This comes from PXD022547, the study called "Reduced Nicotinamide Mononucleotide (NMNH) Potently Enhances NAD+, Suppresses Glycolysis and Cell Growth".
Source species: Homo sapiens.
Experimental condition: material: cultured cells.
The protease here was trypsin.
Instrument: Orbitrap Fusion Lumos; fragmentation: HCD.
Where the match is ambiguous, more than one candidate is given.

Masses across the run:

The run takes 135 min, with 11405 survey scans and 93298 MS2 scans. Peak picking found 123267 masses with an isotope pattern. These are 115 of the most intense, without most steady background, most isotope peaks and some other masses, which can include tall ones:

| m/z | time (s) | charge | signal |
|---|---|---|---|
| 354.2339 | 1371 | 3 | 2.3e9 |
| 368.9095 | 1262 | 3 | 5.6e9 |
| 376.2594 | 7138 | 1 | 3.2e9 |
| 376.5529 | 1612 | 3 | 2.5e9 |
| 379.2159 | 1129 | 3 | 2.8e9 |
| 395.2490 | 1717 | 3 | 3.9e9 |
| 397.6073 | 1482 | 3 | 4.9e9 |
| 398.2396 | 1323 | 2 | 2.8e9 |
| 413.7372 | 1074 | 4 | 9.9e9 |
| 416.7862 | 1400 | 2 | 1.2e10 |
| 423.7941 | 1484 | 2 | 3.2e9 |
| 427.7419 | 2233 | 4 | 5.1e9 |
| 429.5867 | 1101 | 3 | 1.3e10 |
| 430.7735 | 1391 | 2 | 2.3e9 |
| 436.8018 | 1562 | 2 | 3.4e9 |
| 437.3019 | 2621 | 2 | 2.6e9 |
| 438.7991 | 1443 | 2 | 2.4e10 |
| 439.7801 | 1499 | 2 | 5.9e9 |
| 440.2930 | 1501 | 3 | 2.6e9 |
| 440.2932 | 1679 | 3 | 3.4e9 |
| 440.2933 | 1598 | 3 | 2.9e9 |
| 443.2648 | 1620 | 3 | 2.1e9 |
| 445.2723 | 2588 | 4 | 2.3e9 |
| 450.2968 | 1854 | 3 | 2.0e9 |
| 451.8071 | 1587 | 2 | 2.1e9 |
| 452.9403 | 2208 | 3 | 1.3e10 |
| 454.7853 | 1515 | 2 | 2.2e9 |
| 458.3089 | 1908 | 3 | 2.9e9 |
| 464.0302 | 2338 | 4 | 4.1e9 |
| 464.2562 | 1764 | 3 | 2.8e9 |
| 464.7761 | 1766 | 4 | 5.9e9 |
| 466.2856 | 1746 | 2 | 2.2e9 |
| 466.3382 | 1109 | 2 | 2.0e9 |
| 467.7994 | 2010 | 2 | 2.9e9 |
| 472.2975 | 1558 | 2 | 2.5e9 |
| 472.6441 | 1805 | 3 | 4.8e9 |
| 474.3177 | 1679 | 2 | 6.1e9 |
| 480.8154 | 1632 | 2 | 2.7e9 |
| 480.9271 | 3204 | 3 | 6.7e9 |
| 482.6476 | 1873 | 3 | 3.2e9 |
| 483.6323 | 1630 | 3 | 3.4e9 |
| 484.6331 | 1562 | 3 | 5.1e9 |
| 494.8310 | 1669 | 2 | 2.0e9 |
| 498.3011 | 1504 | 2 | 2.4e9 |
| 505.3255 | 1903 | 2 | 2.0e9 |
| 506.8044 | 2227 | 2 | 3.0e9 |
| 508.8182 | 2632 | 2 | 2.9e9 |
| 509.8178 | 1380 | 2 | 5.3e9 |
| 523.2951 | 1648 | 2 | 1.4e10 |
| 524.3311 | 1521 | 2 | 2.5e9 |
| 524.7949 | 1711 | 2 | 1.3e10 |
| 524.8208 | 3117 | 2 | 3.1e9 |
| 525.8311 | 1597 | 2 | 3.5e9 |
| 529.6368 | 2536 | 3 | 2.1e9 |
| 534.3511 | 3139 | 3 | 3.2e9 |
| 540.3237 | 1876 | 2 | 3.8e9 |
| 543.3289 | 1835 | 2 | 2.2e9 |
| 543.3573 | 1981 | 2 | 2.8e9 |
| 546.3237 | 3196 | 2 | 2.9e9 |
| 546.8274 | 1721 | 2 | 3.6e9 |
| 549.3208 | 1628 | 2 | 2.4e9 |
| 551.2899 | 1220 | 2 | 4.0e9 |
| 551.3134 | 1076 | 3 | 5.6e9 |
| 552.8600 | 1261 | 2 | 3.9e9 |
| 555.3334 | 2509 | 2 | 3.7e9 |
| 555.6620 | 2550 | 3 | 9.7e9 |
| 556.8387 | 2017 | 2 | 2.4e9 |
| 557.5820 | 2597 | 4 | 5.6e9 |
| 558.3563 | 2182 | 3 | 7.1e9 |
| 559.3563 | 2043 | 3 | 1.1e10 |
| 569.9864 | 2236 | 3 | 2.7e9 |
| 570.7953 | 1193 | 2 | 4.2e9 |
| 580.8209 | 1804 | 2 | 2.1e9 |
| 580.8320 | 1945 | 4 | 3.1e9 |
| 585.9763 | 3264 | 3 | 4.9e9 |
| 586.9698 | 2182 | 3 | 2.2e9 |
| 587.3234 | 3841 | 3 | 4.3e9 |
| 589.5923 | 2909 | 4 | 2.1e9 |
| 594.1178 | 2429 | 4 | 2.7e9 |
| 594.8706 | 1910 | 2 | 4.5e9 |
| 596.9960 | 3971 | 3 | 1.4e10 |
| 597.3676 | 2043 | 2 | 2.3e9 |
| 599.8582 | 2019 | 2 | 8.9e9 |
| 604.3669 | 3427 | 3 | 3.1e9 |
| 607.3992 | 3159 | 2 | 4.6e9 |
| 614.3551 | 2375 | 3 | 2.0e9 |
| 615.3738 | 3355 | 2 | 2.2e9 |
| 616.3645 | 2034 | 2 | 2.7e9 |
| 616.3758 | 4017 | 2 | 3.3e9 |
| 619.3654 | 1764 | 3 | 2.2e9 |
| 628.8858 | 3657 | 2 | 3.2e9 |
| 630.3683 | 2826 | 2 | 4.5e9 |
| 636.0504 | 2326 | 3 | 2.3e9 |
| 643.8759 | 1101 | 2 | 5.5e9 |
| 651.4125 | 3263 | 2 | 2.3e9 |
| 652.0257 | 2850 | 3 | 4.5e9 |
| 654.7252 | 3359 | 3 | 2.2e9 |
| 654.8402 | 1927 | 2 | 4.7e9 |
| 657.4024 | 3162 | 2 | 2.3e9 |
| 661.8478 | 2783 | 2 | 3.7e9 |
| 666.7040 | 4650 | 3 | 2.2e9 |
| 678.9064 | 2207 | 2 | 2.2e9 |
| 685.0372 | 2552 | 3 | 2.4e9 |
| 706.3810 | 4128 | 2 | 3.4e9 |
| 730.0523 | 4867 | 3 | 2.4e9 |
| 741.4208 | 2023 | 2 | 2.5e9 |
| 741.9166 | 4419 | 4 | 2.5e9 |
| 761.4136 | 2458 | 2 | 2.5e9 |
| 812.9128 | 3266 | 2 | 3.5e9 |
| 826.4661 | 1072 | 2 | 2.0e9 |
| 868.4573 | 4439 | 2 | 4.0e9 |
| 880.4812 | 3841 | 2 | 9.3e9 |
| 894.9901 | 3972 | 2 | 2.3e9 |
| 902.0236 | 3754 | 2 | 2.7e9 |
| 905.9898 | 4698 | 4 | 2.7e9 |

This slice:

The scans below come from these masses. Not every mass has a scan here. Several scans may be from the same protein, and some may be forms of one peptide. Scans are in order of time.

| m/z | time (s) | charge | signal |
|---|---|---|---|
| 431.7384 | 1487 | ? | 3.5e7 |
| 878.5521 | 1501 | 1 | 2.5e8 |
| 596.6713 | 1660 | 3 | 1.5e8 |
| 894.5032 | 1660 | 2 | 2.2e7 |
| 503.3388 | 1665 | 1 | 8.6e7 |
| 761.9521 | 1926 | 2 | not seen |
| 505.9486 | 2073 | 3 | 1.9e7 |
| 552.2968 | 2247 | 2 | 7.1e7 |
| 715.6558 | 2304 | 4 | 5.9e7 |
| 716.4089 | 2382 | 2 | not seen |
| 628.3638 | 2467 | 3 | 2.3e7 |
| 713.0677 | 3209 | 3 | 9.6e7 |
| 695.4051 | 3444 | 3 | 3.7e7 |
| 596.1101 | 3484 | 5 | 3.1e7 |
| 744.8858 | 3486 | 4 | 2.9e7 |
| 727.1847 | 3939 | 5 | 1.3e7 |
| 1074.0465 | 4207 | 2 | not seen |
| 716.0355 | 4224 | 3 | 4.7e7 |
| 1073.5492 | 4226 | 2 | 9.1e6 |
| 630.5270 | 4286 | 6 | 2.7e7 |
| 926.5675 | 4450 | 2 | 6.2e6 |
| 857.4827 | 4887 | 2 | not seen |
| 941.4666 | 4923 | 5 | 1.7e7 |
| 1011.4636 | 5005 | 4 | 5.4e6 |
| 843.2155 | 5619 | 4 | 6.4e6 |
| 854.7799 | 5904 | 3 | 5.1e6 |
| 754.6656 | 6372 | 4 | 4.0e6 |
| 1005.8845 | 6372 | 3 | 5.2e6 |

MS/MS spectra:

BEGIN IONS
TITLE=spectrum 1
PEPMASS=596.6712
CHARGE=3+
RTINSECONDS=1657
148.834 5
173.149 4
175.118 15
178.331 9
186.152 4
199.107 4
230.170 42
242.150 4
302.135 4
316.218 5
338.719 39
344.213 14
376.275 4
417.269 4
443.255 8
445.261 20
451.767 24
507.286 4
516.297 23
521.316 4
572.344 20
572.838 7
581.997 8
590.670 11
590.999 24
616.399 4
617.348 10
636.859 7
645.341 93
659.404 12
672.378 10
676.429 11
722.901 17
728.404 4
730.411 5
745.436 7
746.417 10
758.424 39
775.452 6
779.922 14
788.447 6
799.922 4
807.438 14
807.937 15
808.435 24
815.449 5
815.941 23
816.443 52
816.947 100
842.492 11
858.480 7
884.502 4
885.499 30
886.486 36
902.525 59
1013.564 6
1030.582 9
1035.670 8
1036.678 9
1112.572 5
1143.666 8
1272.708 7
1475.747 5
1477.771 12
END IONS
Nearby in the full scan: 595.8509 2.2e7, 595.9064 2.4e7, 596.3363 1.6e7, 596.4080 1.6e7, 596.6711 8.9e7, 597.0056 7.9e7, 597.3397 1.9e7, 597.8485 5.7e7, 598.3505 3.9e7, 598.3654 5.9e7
Best hit: (+229.16)-NTAELQPESGK(+229.16)R (0.99)
Fragment matches: y1 = 175.12, y4 = 676.43, y4++ = 338.72, y6 = 902.53, y6++ = 451.77, y7 = 1030.58, y8 = 1143.67, y8++ = 572.34, y9 = 1272.71, y9++ = 636.86, y10++ = 672.38, y11++ = 722.90, b1 = 344.21, b2 = 445.26, b3 = 516.30, b4 = 645.34, b5 = 758.42, b6 = 886.49, b8 = 1112.57, y4-NH3 = 659.40, y5-NH3 = 788.45, y6-NH3 = 885.50, y6-NH3++ = 443.26, y7-NH3 = 1013.56, y7-NH3++ = 507.29, a1 = 316.22, a2 = 417.27, a4 = 617.35, p-H2O+++ = 590.67, p-NH3+++ = 591.00, internal LQ = 242.15, internal TAE = 302.14, whole tag = 230.17

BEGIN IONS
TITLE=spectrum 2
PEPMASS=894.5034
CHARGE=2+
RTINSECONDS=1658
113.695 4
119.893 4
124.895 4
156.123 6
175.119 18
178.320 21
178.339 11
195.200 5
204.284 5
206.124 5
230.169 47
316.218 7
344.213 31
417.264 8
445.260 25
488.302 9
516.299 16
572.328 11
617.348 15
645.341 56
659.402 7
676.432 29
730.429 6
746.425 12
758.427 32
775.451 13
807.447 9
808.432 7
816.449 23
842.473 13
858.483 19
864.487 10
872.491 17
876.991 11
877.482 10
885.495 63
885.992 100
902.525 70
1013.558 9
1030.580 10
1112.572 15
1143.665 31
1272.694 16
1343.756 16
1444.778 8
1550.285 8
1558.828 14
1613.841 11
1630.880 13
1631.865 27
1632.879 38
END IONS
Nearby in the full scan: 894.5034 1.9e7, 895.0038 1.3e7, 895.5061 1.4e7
The same neutral mass as scan 1, in a different charge state and at about the same time. The peaks in common include scan 1's b5, b8, y1, y4, y6, y7, y8 and y9.
Best hit: (+229.16)-NTAELQPESGK(+229.16)R (0.99)
Fragment matches: y1 = 175.12, y4 = 676.43, y6 = 902.53, y7 = 1030.58, y8 = 1143.67, y8++ = 572.33, y9 = 1272.69, y10 = 1343.76, y11 = 1444.78, b1 = 344.21, b2 = 445.26, b3 = 516.30, b4 = 645.34, b5 = 758.43, b8 = 1112.57, b11++ = 807.45, y4-NH3 = 659.40, y7-NH3 = 1013.56, a1 = 316.22, a2 = 417.26, a3 = 488.30, a4 = 617.35, a5 = 730.43, p-H2O++ = 885.50, p-NH3++ = 885.99, whole tag = 230.17

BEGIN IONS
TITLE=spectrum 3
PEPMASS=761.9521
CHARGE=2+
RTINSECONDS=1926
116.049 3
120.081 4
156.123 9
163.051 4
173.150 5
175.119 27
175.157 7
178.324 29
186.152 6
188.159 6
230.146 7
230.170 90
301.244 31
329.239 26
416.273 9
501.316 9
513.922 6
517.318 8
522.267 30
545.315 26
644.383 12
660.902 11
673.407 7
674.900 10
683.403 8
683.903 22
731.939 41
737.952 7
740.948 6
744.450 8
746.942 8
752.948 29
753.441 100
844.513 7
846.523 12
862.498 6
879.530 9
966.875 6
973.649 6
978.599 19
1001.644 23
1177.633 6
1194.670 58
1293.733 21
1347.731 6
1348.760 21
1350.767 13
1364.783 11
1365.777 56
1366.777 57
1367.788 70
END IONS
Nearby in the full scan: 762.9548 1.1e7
Best hit: (+229.16)-VSEVK(+229.16)PSYR (0.99)
Fragment matches: y1 = 175.12, y4 = 522.27, y5 = 879.53, y6 = 978.60, y8 = 1194.67, b1 = 329.24, b2 = 416.27, b3 = 545.32, b4 = 644.38, b5 = 1001.64, b8++ = 674.90, y5-NH3 = 862.50, y8-NH3 = 1177.63, a1 = 301.24, a3 = 517.32, a5 = 973.65, p-H2O++ = 752.95, p-NH3++ = 753.44, internal SEVK(+229.16) = 673.41, whole tag = 230.17

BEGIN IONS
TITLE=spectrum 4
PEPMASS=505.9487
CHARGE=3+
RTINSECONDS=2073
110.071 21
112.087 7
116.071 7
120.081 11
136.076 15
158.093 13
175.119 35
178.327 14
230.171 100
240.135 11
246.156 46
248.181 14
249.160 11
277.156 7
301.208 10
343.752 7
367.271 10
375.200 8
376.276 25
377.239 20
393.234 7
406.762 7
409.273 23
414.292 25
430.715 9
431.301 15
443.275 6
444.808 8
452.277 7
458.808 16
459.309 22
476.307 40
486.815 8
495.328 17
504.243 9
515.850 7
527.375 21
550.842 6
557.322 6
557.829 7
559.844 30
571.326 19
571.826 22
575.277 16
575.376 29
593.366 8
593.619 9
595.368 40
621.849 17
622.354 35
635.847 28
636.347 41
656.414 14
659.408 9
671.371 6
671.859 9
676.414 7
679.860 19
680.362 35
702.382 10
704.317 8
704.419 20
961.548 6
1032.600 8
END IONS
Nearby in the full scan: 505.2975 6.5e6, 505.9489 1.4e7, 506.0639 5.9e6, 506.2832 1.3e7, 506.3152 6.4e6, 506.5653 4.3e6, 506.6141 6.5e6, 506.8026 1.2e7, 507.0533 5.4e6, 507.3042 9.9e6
Best hit: (+229.16)-ALLEREAEEAR (0.99)
Fragment matches: y1 = 175.12, y2 = 246.16, y3 = 375.20, y4 = 504.24, y5 = 575.28, y6 = 704.32, y7++ = 430.72, b1 = 301.21, b2 = 414.29, b3 = 527.38, b4 = 656.41, b5++ = 406.76, b8++ = 571.33, b9++ = 635.85, b10++ = 671.37, y1-NH3 = 158.09, Imm-R-NH3 = 112.09, whole tag = 230.17, b8++ iso1 = 571.83, b9++ iso1 = 636.35

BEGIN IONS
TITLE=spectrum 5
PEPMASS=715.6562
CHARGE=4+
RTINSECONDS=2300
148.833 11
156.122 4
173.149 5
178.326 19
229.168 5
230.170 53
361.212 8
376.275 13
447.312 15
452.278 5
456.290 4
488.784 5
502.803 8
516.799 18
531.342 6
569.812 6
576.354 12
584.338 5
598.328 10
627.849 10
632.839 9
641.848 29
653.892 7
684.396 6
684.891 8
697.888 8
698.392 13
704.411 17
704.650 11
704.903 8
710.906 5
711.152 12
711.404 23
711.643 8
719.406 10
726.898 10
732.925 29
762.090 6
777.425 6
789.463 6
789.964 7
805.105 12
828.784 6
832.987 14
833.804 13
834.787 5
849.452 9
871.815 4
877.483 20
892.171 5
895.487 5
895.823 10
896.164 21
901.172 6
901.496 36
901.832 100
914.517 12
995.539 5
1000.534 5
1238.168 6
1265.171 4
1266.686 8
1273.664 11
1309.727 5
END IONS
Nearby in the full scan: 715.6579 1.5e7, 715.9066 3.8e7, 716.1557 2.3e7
Best hit: (+229.16)-MGQK(+229.16)EYSIGTGSTK(+229.16)QEAK(+229.16) (0.99)
Fragment matches: y1 = 376.28, y2 = 447.31, y3 = 576.35, y4 = 704.41, y5++ = 531.34, y8++ = 653.89, y10++ = 732.93, y11++ = 789.46, y12++ = 832.99, y13++ = 914.52, y17+++ = 833.80, b1 = 361.21, b4++ = 452.28, b5++ = 516.80, b6++ = 598.33, b7++ = 641.85, b8++ = 698.39, b9++ = 726.90, b10++ = 777.43, b12++ = 849.45, b14+++ = 719.41, b15+++ = 762.09, b16+++ = 805.11, b17+++ = 828.78, b7-H2O++ = 632.84, p-H2O++++ = 711.15, p-NH3++++ = 711.40, whole tag = 230.17, y11++ iso1 = 789.96

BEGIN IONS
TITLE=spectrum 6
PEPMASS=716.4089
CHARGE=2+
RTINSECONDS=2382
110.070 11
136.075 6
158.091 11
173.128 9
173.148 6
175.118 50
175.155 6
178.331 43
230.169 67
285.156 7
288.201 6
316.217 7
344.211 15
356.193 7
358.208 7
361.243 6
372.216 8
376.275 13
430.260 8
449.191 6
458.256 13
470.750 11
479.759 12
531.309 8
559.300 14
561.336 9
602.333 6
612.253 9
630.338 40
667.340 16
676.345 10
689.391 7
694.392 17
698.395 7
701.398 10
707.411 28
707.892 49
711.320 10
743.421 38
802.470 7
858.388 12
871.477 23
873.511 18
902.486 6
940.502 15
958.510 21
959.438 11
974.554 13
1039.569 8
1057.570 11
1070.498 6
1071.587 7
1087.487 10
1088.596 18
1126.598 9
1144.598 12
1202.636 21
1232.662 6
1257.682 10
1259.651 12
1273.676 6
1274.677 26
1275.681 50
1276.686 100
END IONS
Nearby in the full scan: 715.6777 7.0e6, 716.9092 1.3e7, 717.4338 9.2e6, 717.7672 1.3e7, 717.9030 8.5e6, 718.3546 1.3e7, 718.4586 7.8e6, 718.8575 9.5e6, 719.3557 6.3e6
Best hit: (+229.16)-NNTALQSVSLR (0.99)
Fragment matches: y1 = 175.12, y2 = 288.20, y5 = 561.34, y6 = 689.39, y7 = 802.47, y8 = 873.51, y9 = 974.55, y10 = 1088.60, b1 = 344.21, b2 = 458.26, b3 = 559.30, b4 = 630.34, b5 = 743.42, b6 = 871.48, b7 = 958.51, b8 = 1057.57, b9 = 1144.60, b10 = 1257.68, y1-NH3 = 158.09, y3-NH3 = 358.21, y10-NH3 = 1071.59, b7-H2O = 940.50, b8-H2O = 1039.57, b9-H2O = 1126.60, a1 = 316.22, a2 = 430.26, a3 = 531.31, p-NH3++ = 707.89, whole tag = 230.17

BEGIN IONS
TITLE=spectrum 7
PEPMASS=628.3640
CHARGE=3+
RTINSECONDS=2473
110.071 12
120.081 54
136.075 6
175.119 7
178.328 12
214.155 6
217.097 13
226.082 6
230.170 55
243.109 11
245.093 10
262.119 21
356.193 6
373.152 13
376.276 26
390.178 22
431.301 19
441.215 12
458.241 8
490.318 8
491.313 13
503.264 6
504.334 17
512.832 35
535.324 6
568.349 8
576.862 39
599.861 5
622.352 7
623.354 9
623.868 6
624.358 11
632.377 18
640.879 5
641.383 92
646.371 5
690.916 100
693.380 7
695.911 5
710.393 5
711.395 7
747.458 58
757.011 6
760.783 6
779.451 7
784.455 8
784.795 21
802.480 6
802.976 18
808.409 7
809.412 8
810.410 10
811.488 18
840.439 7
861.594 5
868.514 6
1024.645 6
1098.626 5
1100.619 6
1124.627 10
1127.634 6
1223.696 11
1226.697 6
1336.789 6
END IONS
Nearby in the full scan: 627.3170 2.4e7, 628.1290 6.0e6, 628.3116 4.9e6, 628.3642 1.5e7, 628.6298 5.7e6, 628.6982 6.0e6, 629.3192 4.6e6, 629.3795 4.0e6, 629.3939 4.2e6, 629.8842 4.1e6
Best hit: FNQLVEQYK(+229.16)QK(+229.16) (0.99)
Fragment matches: y1 = 376.28, y2 = 504.33, y3 = 861.59, y3++ = 431.30, y4++ = 512.83, y5++ = 576.86, y6++ = 641.38, y7++ = 690.92, y8++ = 747.46, y9++ = 811.49, y10++ = 868.51, b2 = 262.12, b3 = 390.18, b4 = 503.26, y5-NH3++ = 568.35, y6-H2O++ = 632.38, y9-H2O++ = 802.48, y9-NH3++ = 802.98, b2-NH3 = 245.09, b3-NH3 = 373.15, internal NQ = 243.11, internal NQL = 356.19, Imm-F = 120.08, Imm-Y = 136.08, whole tag = 230.17

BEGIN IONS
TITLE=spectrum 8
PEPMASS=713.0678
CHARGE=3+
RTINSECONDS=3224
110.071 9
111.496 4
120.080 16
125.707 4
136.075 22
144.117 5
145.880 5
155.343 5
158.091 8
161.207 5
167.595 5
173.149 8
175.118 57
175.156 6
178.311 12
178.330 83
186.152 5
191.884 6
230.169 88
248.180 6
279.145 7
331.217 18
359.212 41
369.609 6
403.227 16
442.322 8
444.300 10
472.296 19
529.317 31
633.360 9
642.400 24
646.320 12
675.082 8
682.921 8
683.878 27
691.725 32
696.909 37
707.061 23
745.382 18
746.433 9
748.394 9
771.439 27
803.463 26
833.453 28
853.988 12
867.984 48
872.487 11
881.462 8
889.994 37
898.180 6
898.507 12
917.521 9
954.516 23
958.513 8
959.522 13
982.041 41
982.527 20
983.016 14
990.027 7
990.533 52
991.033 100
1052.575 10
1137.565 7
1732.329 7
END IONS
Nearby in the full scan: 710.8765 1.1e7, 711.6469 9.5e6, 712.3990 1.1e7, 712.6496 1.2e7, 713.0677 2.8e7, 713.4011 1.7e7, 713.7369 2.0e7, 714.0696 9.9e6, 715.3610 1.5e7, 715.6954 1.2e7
Best hit: (+229.16)-ELGLETYK(+229.16)VNEVER (0.99)
Fragment matches: y1 = 175.12, y3 = 403.23, y5 = 646.32, y6 = 745.38, y8++ = 633.36, y9++ = 683.88, y10++ = 748.39, y12++ = 833.45, y13++ = 889.99, b1 = 359.21, b2 = 472.30, b3 = 529.32, b4 = 642.40, b5 = 771.44, b6 = 872.49, b8++ = 696.91, b10++ = 803.46, b11++ = 867.98, b12++ = 917.52, b13++ = 982.04, y1-NH3 = 158.09, a1 = 331.22, a2 = 444.30, p-H2O+++ = 707.06, Imm-Y = 136.08, whole tag = 230.17

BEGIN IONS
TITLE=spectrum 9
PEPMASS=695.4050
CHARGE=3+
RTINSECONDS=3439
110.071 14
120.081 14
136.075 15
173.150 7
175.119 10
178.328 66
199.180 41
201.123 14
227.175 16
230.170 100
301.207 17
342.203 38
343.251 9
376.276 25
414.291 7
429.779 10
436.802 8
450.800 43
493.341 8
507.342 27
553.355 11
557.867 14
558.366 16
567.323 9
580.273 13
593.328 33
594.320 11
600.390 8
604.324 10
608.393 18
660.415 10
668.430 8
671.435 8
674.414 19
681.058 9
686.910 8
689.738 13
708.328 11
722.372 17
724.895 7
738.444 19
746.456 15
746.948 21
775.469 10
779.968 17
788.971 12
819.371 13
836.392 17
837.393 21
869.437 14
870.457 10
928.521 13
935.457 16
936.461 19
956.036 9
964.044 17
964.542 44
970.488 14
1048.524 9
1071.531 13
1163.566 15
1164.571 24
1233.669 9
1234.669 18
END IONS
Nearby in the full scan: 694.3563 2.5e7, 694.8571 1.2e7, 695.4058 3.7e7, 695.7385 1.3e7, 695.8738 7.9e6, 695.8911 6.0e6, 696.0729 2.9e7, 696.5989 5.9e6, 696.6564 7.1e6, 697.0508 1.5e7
Best hit: (+229.16)-ALK(+229.16)EITTFEGC(+57.02)K(+229.16) (0.99)
Fragment matches: y1 = 376.28, y3 = 593.33, y4 = 722.37, y5 = 869.44, y6 = 970.49, y7 = 1071.53, b1 = 301.21, b2 = 414.29, b4++ = 450.80, b5++ = 507.34, b6++ = 557.87, b7++ = 608.39, p-NH3+++ = 689.74, internal LK(+229.16)E = 600.39, Imm-F = 120.08, whole tag = 230.17, b6++ iso1 = 558.37

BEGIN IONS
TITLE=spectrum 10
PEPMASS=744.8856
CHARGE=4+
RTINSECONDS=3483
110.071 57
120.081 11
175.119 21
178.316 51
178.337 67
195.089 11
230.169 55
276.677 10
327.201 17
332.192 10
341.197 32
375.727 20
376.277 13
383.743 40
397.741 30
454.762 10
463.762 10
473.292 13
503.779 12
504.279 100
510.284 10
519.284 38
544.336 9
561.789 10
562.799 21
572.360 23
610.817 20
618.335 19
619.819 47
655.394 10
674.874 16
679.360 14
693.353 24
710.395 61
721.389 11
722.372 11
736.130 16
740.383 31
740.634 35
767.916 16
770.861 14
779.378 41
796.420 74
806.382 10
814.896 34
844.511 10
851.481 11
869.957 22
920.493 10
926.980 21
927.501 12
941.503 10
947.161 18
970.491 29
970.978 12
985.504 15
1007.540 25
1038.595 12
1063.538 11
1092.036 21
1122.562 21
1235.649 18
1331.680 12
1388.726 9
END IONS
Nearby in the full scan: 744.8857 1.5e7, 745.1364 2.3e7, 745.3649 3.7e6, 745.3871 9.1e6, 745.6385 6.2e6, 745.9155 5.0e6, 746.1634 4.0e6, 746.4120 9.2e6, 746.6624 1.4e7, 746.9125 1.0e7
Best hit: HGK(+229.16)ELGGESNFGDALLDAGESMK(+229.16)R (0.99)
Fragment matches: y1 = 175.12, y4++ = 375.73, y7 = 1007.54, y7++ = 504.28, y8++ = 561.79, y9 = 1235.65, y9++ = 618.34, y10++ = 674.87, y11++ = 710.40, y12++ = 767.92, y13++ = 796.42, y14++ = 869.96, y15++ = 926.98, y16++ = 970.49, y18++ = 1063.54, y19++ = 1092.04, y23+++ = 947.16, b2 = 195.09, b3++ = 276.68, b4++ = 341.20, b5++ = 397.74, b7++ = 454.76, b8++ = 519.28, b9++ = 562.80, b10++ = 619.82, b11++ = 693.35, b13++ = 779.38, b14++ = 814.90, b17++ = 985.50, b4-H2O++ = 332.19, b8-H2O++ = 510.28, b10-H2O++ = 610.82, b13-NH3++ = 770.86, b14-NH3++ = 806.38, p-H2O++++ = 740.38, p-NH3++++ = 740.63, Imm-H = 110.07, Imm-F = 120.08, whole tag = 230.17

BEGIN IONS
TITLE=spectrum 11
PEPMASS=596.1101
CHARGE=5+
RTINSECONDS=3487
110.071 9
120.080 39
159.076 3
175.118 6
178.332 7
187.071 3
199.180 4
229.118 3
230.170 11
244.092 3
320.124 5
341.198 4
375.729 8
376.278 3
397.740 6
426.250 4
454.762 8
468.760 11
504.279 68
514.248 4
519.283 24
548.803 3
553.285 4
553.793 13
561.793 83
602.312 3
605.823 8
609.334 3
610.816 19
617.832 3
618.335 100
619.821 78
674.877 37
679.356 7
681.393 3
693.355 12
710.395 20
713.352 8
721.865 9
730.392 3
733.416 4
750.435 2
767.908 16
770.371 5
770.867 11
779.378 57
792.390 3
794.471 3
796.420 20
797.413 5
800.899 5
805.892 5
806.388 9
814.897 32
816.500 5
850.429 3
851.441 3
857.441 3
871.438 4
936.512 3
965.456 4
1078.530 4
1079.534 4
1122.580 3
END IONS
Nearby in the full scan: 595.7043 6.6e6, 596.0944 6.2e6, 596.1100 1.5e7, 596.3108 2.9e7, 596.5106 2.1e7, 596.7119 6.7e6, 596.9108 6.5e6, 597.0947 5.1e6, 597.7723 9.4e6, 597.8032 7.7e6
Same neutral mass as scan 10, in a different charge state and at about the same time. Recurring here: scan 10's y4++, y7++, y8++, y9++, y10++, y11++, y12++ and y13++.
Best hit: HGK(+229.16)ELGGESNFGDALLDAGESMK(+229.16)R (0.99)
Fragment matches: y1 = 175.12, y4++ = 375.73, y6 = 936.51, y6++ = 468.76, y7++ = 504.28, y8 = 1122.58, y8++ = 561.79, y9++ = 618.34, y10++ = 674.88, y11++ = 710.40, y12++ = 767.91, y13++ = 796.42, b4 = 681.39, b4++ = 341.20, b5 = 794.47, b5++ = 397.74, b6++ = 426.25, b7++ = 454.76, b8++ = 519.28, b10++ = 619.82, b11++ = 693.36, b12++ = 721.87, b13++ = 779.38, b14++ = 814.90, b15++ = 871.44, y4-NH3 = 733.42, y8-NH3++ = 553.29, y9-H2O++ = 609.33, b9-H2O++ = 553.79, b10-H2O++ = 610.82, b12-NH3++ = 713.35, b13-H2O++ = 770.37, b13-NH3++ = 770.87, b14-H2O++ = 805.89, b14-NH3++ = 806.39, internal GE-CO = 159.08, internal GE = 187.07, internal LD = 229.12, internal GGE = 244.09, internal FGD = 320.12, Imm-H = 110.07, Imm-F = 120.08, whole tag = 230.17

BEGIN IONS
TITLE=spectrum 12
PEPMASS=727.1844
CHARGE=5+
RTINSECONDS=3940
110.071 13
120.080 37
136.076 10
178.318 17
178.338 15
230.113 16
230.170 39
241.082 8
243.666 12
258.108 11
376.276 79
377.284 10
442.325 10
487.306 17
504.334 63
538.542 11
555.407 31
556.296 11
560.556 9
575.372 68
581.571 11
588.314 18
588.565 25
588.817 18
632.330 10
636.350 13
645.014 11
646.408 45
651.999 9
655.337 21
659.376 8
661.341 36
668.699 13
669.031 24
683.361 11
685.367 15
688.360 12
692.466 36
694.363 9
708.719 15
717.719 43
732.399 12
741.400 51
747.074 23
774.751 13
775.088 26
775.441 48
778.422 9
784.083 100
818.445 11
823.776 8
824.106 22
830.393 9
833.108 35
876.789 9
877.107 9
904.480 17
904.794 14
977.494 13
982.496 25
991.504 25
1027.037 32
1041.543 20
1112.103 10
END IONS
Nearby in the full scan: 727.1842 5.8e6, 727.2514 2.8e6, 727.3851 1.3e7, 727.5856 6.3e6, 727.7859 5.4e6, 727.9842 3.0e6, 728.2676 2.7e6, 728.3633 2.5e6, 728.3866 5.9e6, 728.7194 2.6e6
Best hit: (+229.16)-IVLHPDTEHSK(+229.16)GC(+57.02)AFAQFMTQEAAQK(+229.16) (0.99)
Fragment matches: y1 = 376.28, y2 = 504.33, y3 = 575.37, y4 = 646.41, b2 = 442.33, b3 = 555.41, b4 = 692.47, b9++ = 636.35, b13+++ = 645.01, b14+++ = 668.70, b15+++ = 717.72, b16+++ = 741.40, b17+++ = 784.08, b18+++ = 833.11, b19+++ = 876.79, y2-NH3 = 487.31, internal TQ = 230.11, internal QE = 258.11, Imm-H = 110.07, Imm-F = 120.08, whole tag = 230.17, b14+++ iso1 = 669.03

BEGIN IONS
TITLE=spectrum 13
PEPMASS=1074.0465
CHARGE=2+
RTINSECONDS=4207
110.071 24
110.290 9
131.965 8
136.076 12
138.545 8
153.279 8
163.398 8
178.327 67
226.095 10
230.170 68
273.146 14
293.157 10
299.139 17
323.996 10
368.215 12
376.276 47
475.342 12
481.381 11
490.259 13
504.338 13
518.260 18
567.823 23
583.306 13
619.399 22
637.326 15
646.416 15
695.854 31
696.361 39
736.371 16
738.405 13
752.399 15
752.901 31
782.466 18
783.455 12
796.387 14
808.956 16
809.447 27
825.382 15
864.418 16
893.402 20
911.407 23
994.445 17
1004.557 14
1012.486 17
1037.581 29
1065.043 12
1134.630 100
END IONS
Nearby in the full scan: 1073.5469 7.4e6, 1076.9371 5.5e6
Best hit: (+229.16)-GC(+57.02)AFAQFMTQEAAQK(+229.16) picked at isotope +1 (0.99)
Fragment matches: y1 = 376.28, y2 = 504.34, y4 = 646.42, y7 = 1004.56, b3 = 518.26, b5 = 736.37, b6 = 864.42, a3 = 490.26, p-NH3++ = 1065.04, whole tag = 230.17

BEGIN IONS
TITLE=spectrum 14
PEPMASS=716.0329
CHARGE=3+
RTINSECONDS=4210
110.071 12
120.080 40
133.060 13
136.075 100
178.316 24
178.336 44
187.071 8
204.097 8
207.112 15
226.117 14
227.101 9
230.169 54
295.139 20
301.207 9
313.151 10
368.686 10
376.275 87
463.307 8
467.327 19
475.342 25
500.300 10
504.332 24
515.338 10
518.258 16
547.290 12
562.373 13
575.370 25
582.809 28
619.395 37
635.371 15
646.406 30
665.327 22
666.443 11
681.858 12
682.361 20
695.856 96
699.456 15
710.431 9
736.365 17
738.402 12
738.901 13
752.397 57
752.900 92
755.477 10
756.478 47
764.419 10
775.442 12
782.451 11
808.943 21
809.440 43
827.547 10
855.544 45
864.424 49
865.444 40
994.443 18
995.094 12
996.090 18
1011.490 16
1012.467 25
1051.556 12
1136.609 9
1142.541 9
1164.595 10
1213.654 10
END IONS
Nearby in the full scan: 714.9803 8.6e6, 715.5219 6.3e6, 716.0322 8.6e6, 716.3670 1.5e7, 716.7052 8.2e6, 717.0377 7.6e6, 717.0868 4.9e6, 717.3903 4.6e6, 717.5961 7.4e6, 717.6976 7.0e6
Relative to scan 12, this peptide measures about 1485.81 Da lighter. Recurring here: that scan's y1, y2, y3 and y4.
Best hit: (+229.16)-GC(+57.02)AFAQFMTQEAAQK(+229.16) (0.99)
Fragment matches: y1 = 376.28, y2 = 504.33, y3 = 575.37, y4 = 646.41, y5 = 775.44, b3 = 518.26, b4 = 665.33, b5 = 736.37, b6 = 864.42, b7 = 1011.49, Imm-F = 120.08, whole tag = 230.17

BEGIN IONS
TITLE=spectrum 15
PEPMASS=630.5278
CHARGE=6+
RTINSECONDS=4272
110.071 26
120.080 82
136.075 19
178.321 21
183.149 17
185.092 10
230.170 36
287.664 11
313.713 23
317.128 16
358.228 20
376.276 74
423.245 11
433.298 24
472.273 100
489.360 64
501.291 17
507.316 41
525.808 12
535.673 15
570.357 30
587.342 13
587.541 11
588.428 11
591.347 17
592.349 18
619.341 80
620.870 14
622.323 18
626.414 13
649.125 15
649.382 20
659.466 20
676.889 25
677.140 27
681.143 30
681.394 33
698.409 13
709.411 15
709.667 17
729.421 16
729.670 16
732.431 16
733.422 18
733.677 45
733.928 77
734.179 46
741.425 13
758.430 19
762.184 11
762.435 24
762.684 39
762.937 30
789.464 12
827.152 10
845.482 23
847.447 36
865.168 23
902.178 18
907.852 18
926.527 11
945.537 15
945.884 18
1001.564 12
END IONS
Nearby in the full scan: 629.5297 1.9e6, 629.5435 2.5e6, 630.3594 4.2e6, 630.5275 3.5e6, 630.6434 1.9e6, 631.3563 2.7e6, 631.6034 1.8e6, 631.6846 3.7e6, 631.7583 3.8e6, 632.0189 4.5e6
Best hit: (+229.16)-QNFIDPLQNLC(+57.02)EK(+229.16)DLK(+229.16)EIQHHLK(+229.16) picked at isotope +1 (0.90)
Fragment matches: y1 = 376.28, y2 = 489.36, y3 = 626.41, y3++ = 313.71, b1 = 358.23, b2 = 472.27, b3 = 619.34, b4 = 732.43, b5 = 847.45, a3 = 591.35, Imm-H = 110.07, Imm-F = 120.08, whole tag = 230.17, a3 iso1 = 592.35

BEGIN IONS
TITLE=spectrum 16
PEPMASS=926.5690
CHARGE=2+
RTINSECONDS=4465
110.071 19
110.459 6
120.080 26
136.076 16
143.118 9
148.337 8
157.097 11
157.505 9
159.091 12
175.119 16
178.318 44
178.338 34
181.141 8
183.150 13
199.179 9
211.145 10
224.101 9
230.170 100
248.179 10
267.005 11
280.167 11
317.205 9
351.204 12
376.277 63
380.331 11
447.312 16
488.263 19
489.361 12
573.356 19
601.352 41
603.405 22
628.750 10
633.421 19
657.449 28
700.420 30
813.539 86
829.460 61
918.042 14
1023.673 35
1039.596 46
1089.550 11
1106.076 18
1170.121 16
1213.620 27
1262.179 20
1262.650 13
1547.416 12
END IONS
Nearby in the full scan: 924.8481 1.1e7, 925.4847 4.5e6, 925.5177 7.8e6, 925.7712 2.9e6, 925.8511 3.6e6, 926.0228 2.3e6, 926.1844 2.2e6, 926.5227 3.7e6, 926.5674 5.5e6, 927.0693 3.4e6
Best hit: (+229.16)-SGGGIVEPIPLNIK(+229.16) (0.99)
Fragment matches: y1 = 376.28, y2 = 489.36, y3 = 603.41, y5 = 813.54, y7 = 1023.67, b1 = 317.21, b4 = 488.26, b5 = 601.35, b6 = 700.42, b7 = 829.46, b9 = 1039.60, a5 = 573.36, p-NH3++ = 918.04, internal PI-CO = 183.15, internal PI = 211.15, whole tag = 230.17

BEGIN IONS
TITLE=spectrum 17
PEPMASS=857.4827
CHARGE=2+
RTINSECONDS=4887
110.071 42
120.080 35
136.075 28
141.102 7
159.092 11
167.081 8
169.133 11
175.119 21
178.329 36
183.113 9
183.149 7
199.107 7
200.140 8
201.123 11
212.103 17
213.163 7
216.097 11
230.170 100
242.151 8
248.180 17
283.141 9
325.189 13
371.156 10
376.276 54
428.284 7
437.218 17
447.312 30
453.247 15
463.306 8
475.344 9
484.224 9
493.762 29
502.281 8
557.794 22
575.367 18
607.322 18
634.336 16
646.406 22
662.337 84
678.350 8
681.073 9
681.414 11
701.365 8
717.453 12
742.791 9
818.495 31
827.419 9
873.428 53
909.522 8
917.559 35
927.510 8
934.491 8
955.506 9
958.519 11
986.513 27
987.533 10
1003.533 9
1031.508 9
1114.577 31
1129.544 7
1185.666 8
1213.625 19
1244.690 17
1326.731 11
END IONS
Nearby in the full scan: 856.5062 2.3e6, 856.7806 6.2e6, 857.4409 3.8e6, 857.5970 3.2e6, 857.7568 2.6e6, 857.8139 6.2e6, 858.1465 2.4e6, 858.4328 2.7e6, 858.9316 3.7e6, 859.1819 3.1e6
Best hit: unassigned

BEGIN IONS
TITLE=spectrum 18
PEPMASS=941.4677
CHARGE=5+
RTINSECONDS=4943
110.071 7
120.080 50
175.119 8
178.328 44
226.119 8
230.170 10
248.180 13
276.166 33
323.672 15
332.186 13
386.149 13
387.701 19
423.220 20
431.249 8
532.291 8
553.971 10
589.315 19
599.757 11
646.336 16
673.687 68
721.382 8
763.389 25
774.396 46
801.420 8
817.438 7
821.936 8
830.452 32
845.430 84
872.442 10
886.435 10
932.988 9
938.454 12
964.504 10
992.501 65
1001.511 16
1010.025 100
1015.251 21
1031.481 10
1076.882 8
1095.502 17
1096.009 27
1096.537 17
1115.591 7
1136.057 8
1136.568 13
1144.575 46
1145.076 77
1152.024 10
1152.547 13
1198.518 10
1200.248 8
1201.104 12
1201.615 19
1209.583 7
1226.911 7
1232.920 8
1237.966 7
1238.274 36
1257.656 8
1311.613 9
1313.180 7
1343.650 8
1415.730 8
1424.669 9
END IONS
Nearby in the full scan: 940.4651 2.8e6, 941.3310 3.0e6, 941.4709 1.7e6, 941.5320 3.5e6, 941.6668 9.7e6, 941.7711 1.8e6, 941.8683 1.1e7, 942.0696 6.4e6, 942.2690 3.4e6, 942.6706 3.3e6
Best hit: no peptide assigned

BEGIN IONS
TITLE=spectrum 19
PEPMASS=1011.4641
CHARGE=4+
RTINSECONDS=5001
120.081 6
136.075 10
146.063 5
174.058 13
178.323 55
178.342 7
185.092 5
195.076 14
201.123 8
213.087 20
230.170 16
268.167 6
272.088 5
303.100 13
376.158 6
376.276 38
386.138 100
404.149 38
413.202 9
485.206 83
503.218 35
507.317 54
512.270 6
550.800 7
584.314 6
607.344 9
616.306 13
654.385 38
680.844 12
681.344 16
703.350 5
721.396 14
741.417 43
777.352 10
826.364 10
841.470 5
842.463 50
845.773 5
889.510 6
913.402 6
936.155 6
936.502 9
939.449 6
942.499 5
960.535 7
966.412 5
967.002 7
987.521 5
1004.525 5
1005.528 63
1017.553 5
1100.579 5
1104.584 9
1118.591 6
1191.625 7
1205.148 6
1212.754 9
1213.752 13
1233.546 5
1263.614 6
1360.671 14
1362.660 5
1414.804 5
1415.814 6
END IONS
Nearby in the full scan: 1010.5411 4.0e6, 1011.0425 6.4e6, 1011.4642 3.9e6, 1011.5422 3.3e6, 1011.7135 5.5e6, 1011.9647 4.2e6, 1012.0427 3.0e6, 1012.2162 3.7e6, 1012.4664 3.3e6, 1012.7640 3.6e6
Best hit: (+42.01)-METVISSDSSPAVENEHPQETPESNNSVYTSFMK(+229.16) (0.90)
Fragment matches: y1 = 376.28, y2 = 507.32, y3 = 654.39, y4 = 741.42, y5 = 842.46, y6 = 1005.53, y8 = 1191.63, b1 = 174.06, b2 = 303.10, b3 = 404.15, b4 = 503.22, b5 = 616.31, y6-H2O = 987.52, b3-H2O = 386.14, b4-H2O = 485.21, a1 = 146.06, a3 = 376.16, internal SP = 185.09, internal TV = 201.12, internal PAV = 268.17, Imm-F = 120.08, Imm-Y = 136.08, whole tag = 230.17

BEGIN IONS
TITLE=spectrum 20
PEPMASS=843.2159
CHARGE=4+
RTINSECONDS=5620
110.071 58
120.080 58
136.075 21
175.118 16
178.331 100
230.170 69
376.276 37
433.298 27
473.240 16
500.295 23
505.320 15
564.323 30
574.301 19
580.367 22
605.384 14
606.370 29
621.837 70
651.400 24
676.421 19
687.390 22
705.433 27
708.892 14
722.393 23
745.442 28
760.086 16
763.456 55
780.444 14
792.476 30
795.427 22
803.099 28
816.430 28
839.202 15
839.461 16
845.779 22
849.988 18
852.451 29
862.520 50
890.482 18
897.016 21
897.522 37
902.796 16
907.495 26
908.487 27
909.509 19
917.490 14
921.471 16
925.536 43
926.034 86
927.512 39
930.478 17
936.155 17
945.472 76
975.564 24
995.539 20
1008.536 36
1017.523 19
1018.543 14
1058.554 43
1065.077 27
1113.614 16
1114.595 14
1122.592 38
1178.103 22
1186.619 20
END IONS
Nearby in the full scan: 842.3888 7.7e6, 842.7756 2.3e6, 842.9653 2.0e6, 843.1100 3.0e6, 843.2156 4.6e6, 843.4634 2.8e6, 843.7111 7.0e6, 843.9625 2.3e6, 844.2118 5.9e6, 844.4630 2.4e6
Best hit: (+229.16)-SEQLEELFSQVGPVK(+229.16)QC(+57.02)FVVTEK(+229.16) picked at isotope +1 (0.99)
Fragment matches: y1 = 376.28, y2 = 505.32, y3 = 606.37, y4 = 705.43, y11++ = 897.02, y12++ = 925.54, b3 = 574.30, b4 = 687.39, b5 = 816.43, b6 = 945.47, b7 = 1058.55, Imm-F = 120.08, whole tag = 230.17, y11++ iso1 = 897.52, y12++ iso1 = 926.03

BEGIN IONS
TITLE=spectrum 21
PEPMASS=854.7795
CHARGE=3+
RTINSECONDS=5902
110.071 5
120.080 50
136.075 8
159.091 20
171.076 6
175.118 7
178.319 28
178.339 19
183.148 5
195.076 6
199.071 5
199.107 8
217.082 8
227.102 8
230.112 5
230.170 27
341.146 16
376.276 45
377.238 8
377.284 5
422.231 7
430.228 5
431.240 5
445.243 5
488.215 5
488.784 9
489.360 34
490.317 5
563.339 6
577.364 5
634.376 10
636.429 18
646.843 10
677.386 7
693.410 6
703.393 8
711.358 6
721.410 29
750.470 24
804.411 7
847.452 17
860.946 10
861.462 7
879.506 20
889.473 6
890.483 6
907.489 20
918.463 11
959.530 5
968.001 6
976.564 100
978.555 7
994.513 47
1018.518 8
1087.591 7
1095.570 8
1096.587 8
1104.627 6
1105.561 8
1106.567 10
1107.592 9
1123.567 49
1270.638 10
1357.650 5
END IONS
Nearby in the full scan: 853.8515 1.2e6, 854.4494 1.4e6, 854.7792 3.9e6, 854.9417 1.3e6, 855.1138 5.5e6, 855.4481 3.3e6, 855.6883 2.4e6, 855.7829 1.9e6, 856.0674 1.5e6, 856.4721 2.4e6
Best hit: (+229.16)-FLSGSWSEFSTQPENFLK(+229.16) (0.99)
Fragment matches: y1 = 376.28, y2 = 489.36, y3 = 636.43, y4 = 750.47, y5 = 879.51, y6 = 976.56, y6++ = 488.78, y7 = 1104.63, b1 = 377.24, b2 = 490.32, b3 = 577.36, b4 = 634.38, b5 = 721.41, b6 = 907.49, b7 = 994.51, b8 = 1123.57, b9 = 1270.64, b10 = 1357.65, y6-NH3 = 959.53, y7-NH3 = 1087.59, b5-H2O = 703.39, b6-H2O = 889.47, b8-H2O = 1105.56, a5 = 693.41, a8 = 1095.57, internal SE-H2O = 199.07, internal PE-CO = 199.11, internal SE = 217.08, internal PE = 227.10, internal TQ = 230.11, internal PEN = 341.15, internal PENF = 488.22, Imm-F = 120.08, Imm-W = 159.09, whole tag = 230.17, b8-H2O iso1 = 1106.57

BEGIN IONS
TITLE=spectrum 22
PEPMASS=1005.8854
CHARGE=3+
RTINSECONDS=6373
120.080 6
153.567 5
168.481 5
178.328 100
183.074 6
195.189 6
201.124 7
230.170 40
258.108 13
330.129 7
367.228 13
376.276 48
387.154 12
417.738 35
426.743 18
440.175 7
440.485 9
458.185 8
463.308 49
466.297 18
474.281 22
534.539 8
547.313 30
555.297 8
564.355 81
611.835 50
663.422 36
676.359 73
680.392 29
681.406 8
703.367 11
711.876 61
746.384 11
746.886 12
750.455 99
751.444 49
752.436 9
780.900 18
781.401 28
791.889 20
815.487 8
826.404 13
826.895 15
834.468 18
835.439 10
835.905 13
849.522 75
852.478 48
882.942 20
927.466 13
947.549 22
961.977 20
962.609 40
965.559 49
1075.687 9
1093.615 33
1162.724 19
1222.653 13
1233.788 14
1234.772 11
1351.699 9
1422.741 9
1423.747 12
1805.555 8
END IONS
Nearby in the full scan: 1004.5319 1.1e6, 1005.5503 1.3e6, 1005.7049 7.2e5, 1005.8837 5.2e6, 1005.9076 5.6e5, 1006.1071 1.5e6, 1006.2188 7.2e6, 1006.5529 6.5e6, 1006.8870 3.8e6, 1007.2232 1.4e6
Best hit: (+229.16)-HVVDATLQEEAC(+57.02)SLASLLVSVTSK(+229.16) (0.99)
Fragment matches: y1 = 376.28, y2 = 463.31, y3 = 564.36, y4 = 663.42, y5 = 750.46, y6 = 849.52, y7 = 962.61, y8 = 1075.69, y9 = 1162.72, b1 = 367.23, b2 = 466.30, b4 = 680.39, b6 = 852.48, b6++ = 426.74, b7 = 965.56, b8 = 1093.62, b8++ = 547.31, b9 = 1222.65, b9++ = 611.84, b10 = 1351.70, b10++ = 676.36, b11 = 1422.74, b11++ = 711.88, b12++ = 791.89, b15++ = 927.47, b6-H2O = 834.47, b6-H2O++ = 417.74, b7-H2O = 947.55, b7-H2O++ = 474.28, b11-NH3++ = 703.37, b13-H2O++ = 826.40, b13-NH3++ = 826.90, b14-H2O++ = 882.94, b16-H2O++ = 961.98, internal SL = 201.12, internal QE = 258.11, internal EEA = 330.13, internal QEE = 387.15, internal QEEA = 458.19, whole tag = 230.17, b11 iso1 = 1423.75

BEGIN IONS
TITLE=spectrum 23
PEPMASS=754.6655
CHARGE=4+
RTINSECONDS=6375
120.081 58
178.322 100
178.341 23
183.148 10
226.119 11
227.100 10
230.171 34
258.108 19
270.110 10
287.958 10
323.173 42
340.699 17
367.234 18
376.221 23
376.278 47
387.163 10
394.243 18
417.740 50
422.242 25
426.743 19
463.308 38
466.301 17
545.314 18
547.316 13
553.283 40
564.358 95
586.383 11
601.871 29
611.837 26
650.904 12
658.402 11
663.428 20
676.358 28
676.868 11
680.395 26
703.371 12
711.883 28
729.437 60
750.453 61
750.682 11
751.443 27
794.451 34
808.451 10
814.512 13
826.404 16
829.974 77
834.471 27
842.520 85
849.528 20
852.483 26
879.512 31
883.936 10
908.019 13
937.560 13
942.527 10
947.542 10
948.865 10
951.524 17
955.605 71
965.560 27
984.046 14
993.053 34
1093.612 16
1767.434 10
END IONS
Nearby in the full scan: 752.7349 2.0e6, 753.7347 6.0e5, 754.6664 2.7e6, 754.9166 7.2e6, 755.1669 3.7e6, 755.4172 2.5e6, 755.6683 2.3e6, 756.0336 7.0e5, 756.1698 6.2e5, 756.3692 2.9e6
Same neutral mass as scan 22, at another charge and at about the same time. The peaks in common include scan 22's b10++, b11++, y1, y2, y3, y4, y5 and y6.
Best hit: (+229.16)-HVVDATLQEEAC(+57.02)SLASLLVSVTSK(+229.16) (0.99)
Fragment matches: y1 = 376.28, y2 = 463.31, y3 = 564.36, y4 = 663.43, y5 = 750.45, y6 = 849.53, b1 = 367.23, b2 = 466.30, b4 = 680.40, b4++ = 340.70, b5 = 751.44, b5++ = 376.22, b6 = 852.48, b6++ = 426.74, b7 = 965.56, b8 = 1093.61, b8++ = 547.32, b9++ = 611.84, b10++ = 676.36, b11++ = 711.88, b6-H2O = 834.47, b6-H2O++ = 417.74, b7-H2O = 947.54, b11-NH3++ = 703.37, b13-H2O++ = 826.40, internal QE = 258.11, whole tag = 230.17

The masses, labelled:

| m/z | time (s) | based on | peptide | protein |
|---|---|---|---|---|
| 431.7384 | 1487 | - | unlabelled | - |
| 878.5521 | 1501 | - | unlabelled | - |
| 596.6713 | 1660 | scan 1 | (+229.16)-NTAELQPESGK(+229.16)R | PPM1G |
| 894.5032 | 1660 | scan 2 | (+229.16)-NTAELQPESGK(+229.16)R | PPM1G |
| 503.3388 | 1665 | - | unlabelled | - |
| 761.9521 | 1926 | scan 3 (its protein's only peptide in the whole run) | (+229.16)-VSEVK(+229.16)PSYR | PURB (rests on one peptide) |
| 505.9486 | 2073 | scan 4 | (+229.16)-ALLEREAEEAR | ARHGEF2 |
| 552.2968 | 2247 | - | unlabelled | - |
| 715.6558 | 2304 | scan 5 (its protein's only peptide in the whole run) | (+229.16)-MGQK(+229.16)EYSIGTGSTK(+229.16)QEAK(+229.16) | EIF2AK2 (rests on one peptide) |
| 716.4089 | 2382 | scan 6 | (+229.16)-NNTALQSVSLR | ARHGEF2 |
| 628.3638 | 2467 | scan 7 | FNQLVEQYK(+229.16)QK(+229.16) | RBM28 |
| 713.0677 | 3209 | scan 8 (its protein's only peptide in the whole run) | (+229.16)-ELGLETYK(+229.16)VNEVER | MAOB (rests on one peptide) |
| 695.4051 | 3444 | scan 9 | (+229.16)-ALK(+229.16)EITTFEGC(+57.02)K(+229.16) | RBM28 |
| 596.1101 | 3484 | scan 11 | HGK(+229.16)ELGGESNFGDALLDAGESMK(+229.16)R | SH3GL1 |
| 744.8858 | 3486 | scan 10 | HGK(+229.16)ELGGESNFGDALLDAGESMK(+229.16)R | SH3GL1 |
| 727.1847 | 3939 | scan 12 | (+229.16)-IVLHPDTEHSK(+229.16)GC(+57.02)AFAQFMTQEAAQK(+229.16) | RBM28 |
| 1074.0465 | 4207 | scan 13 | (+229.16)-GC(+57.02)AFAQFMTQEAAQK(+229.16) picked at isotope +1 | RBM28 |
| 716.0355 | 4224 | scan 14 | (+229.16)-GC(+57.02)AFAQFMTQEAAQK(+229.16) | RBM28 |
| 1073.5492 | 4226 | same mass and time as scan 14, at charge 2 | (+229.16)-GC(+57.02)AFAQFMTQEAAQK(+229.16) | RBM28 |
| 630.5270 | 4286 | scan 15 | (+229.16)-QNFIDPLQNLC(+57.02)EK(+229.16)DLK(+229.16)EIQHHLK(+229.16) picked at isotope +1 | SH3GL1 |
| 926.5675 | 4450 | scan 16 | (+229.16)-SGGGIVEPIPLNIK(+229.16) | GPATCH11 |
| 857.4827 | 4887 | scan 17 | unlabelled | - |
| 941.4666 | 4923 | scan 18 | unlabelled | - |
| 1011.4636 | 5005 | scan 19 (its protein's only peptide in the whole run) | (+42.01)-METVISSDSSPAVENEHPQETPESNNSVYTSFMK(+229.16) | PRKAG1 (rests on one peptide) |
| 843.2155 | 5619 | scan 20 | (+229.16)-SEQLEELFSQVGPVK(+229.16)QC(+57.02)FVVTEK(+229.16) picked at isotope +1 | RBM28 |
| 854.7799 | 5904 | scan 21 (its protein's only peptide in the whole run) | (+229.16)-FLSGSWSEFSTQPENFLK(+229.16) | WRAP53 (rests on one peptide) |
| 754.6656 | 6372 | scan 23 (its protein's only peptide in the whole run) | (+229.16)-HVVDATLQEEAC(+57.02)SLASLLVSVTSK(+229.16) | EXOSC7 (rests on one peptide) |
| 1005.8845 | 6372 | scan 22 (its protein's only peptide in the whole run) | (+229.16)-HVVDATLQEEAC(+57.02)SLASLLVSVTSK(+229.16) | EXOSC7 (rests on one peptide) |

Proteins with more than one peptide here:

- Scans 4 and 6: 2 peptides of Rho guanine nucleotide exchange factor 2 (ARHGEF2, Q92974). These scans cover residues 101-111 and 847-857 of its 986 residues.
- Scans 7, 9, 12, 13, 14 and 20: 5 peptides of RNA-binding protein 28 (RBM28, Q9NW13). These scans cover residues 17-39, 61-72, 366-391 and 730-740 of its 759 residues.
- Scans 10, 11 and 15: 2 peptides of Endophilin-A2 (SH3GL1, Q99961). These scans cover residues 100-123 and 137-159 of its 368 residues.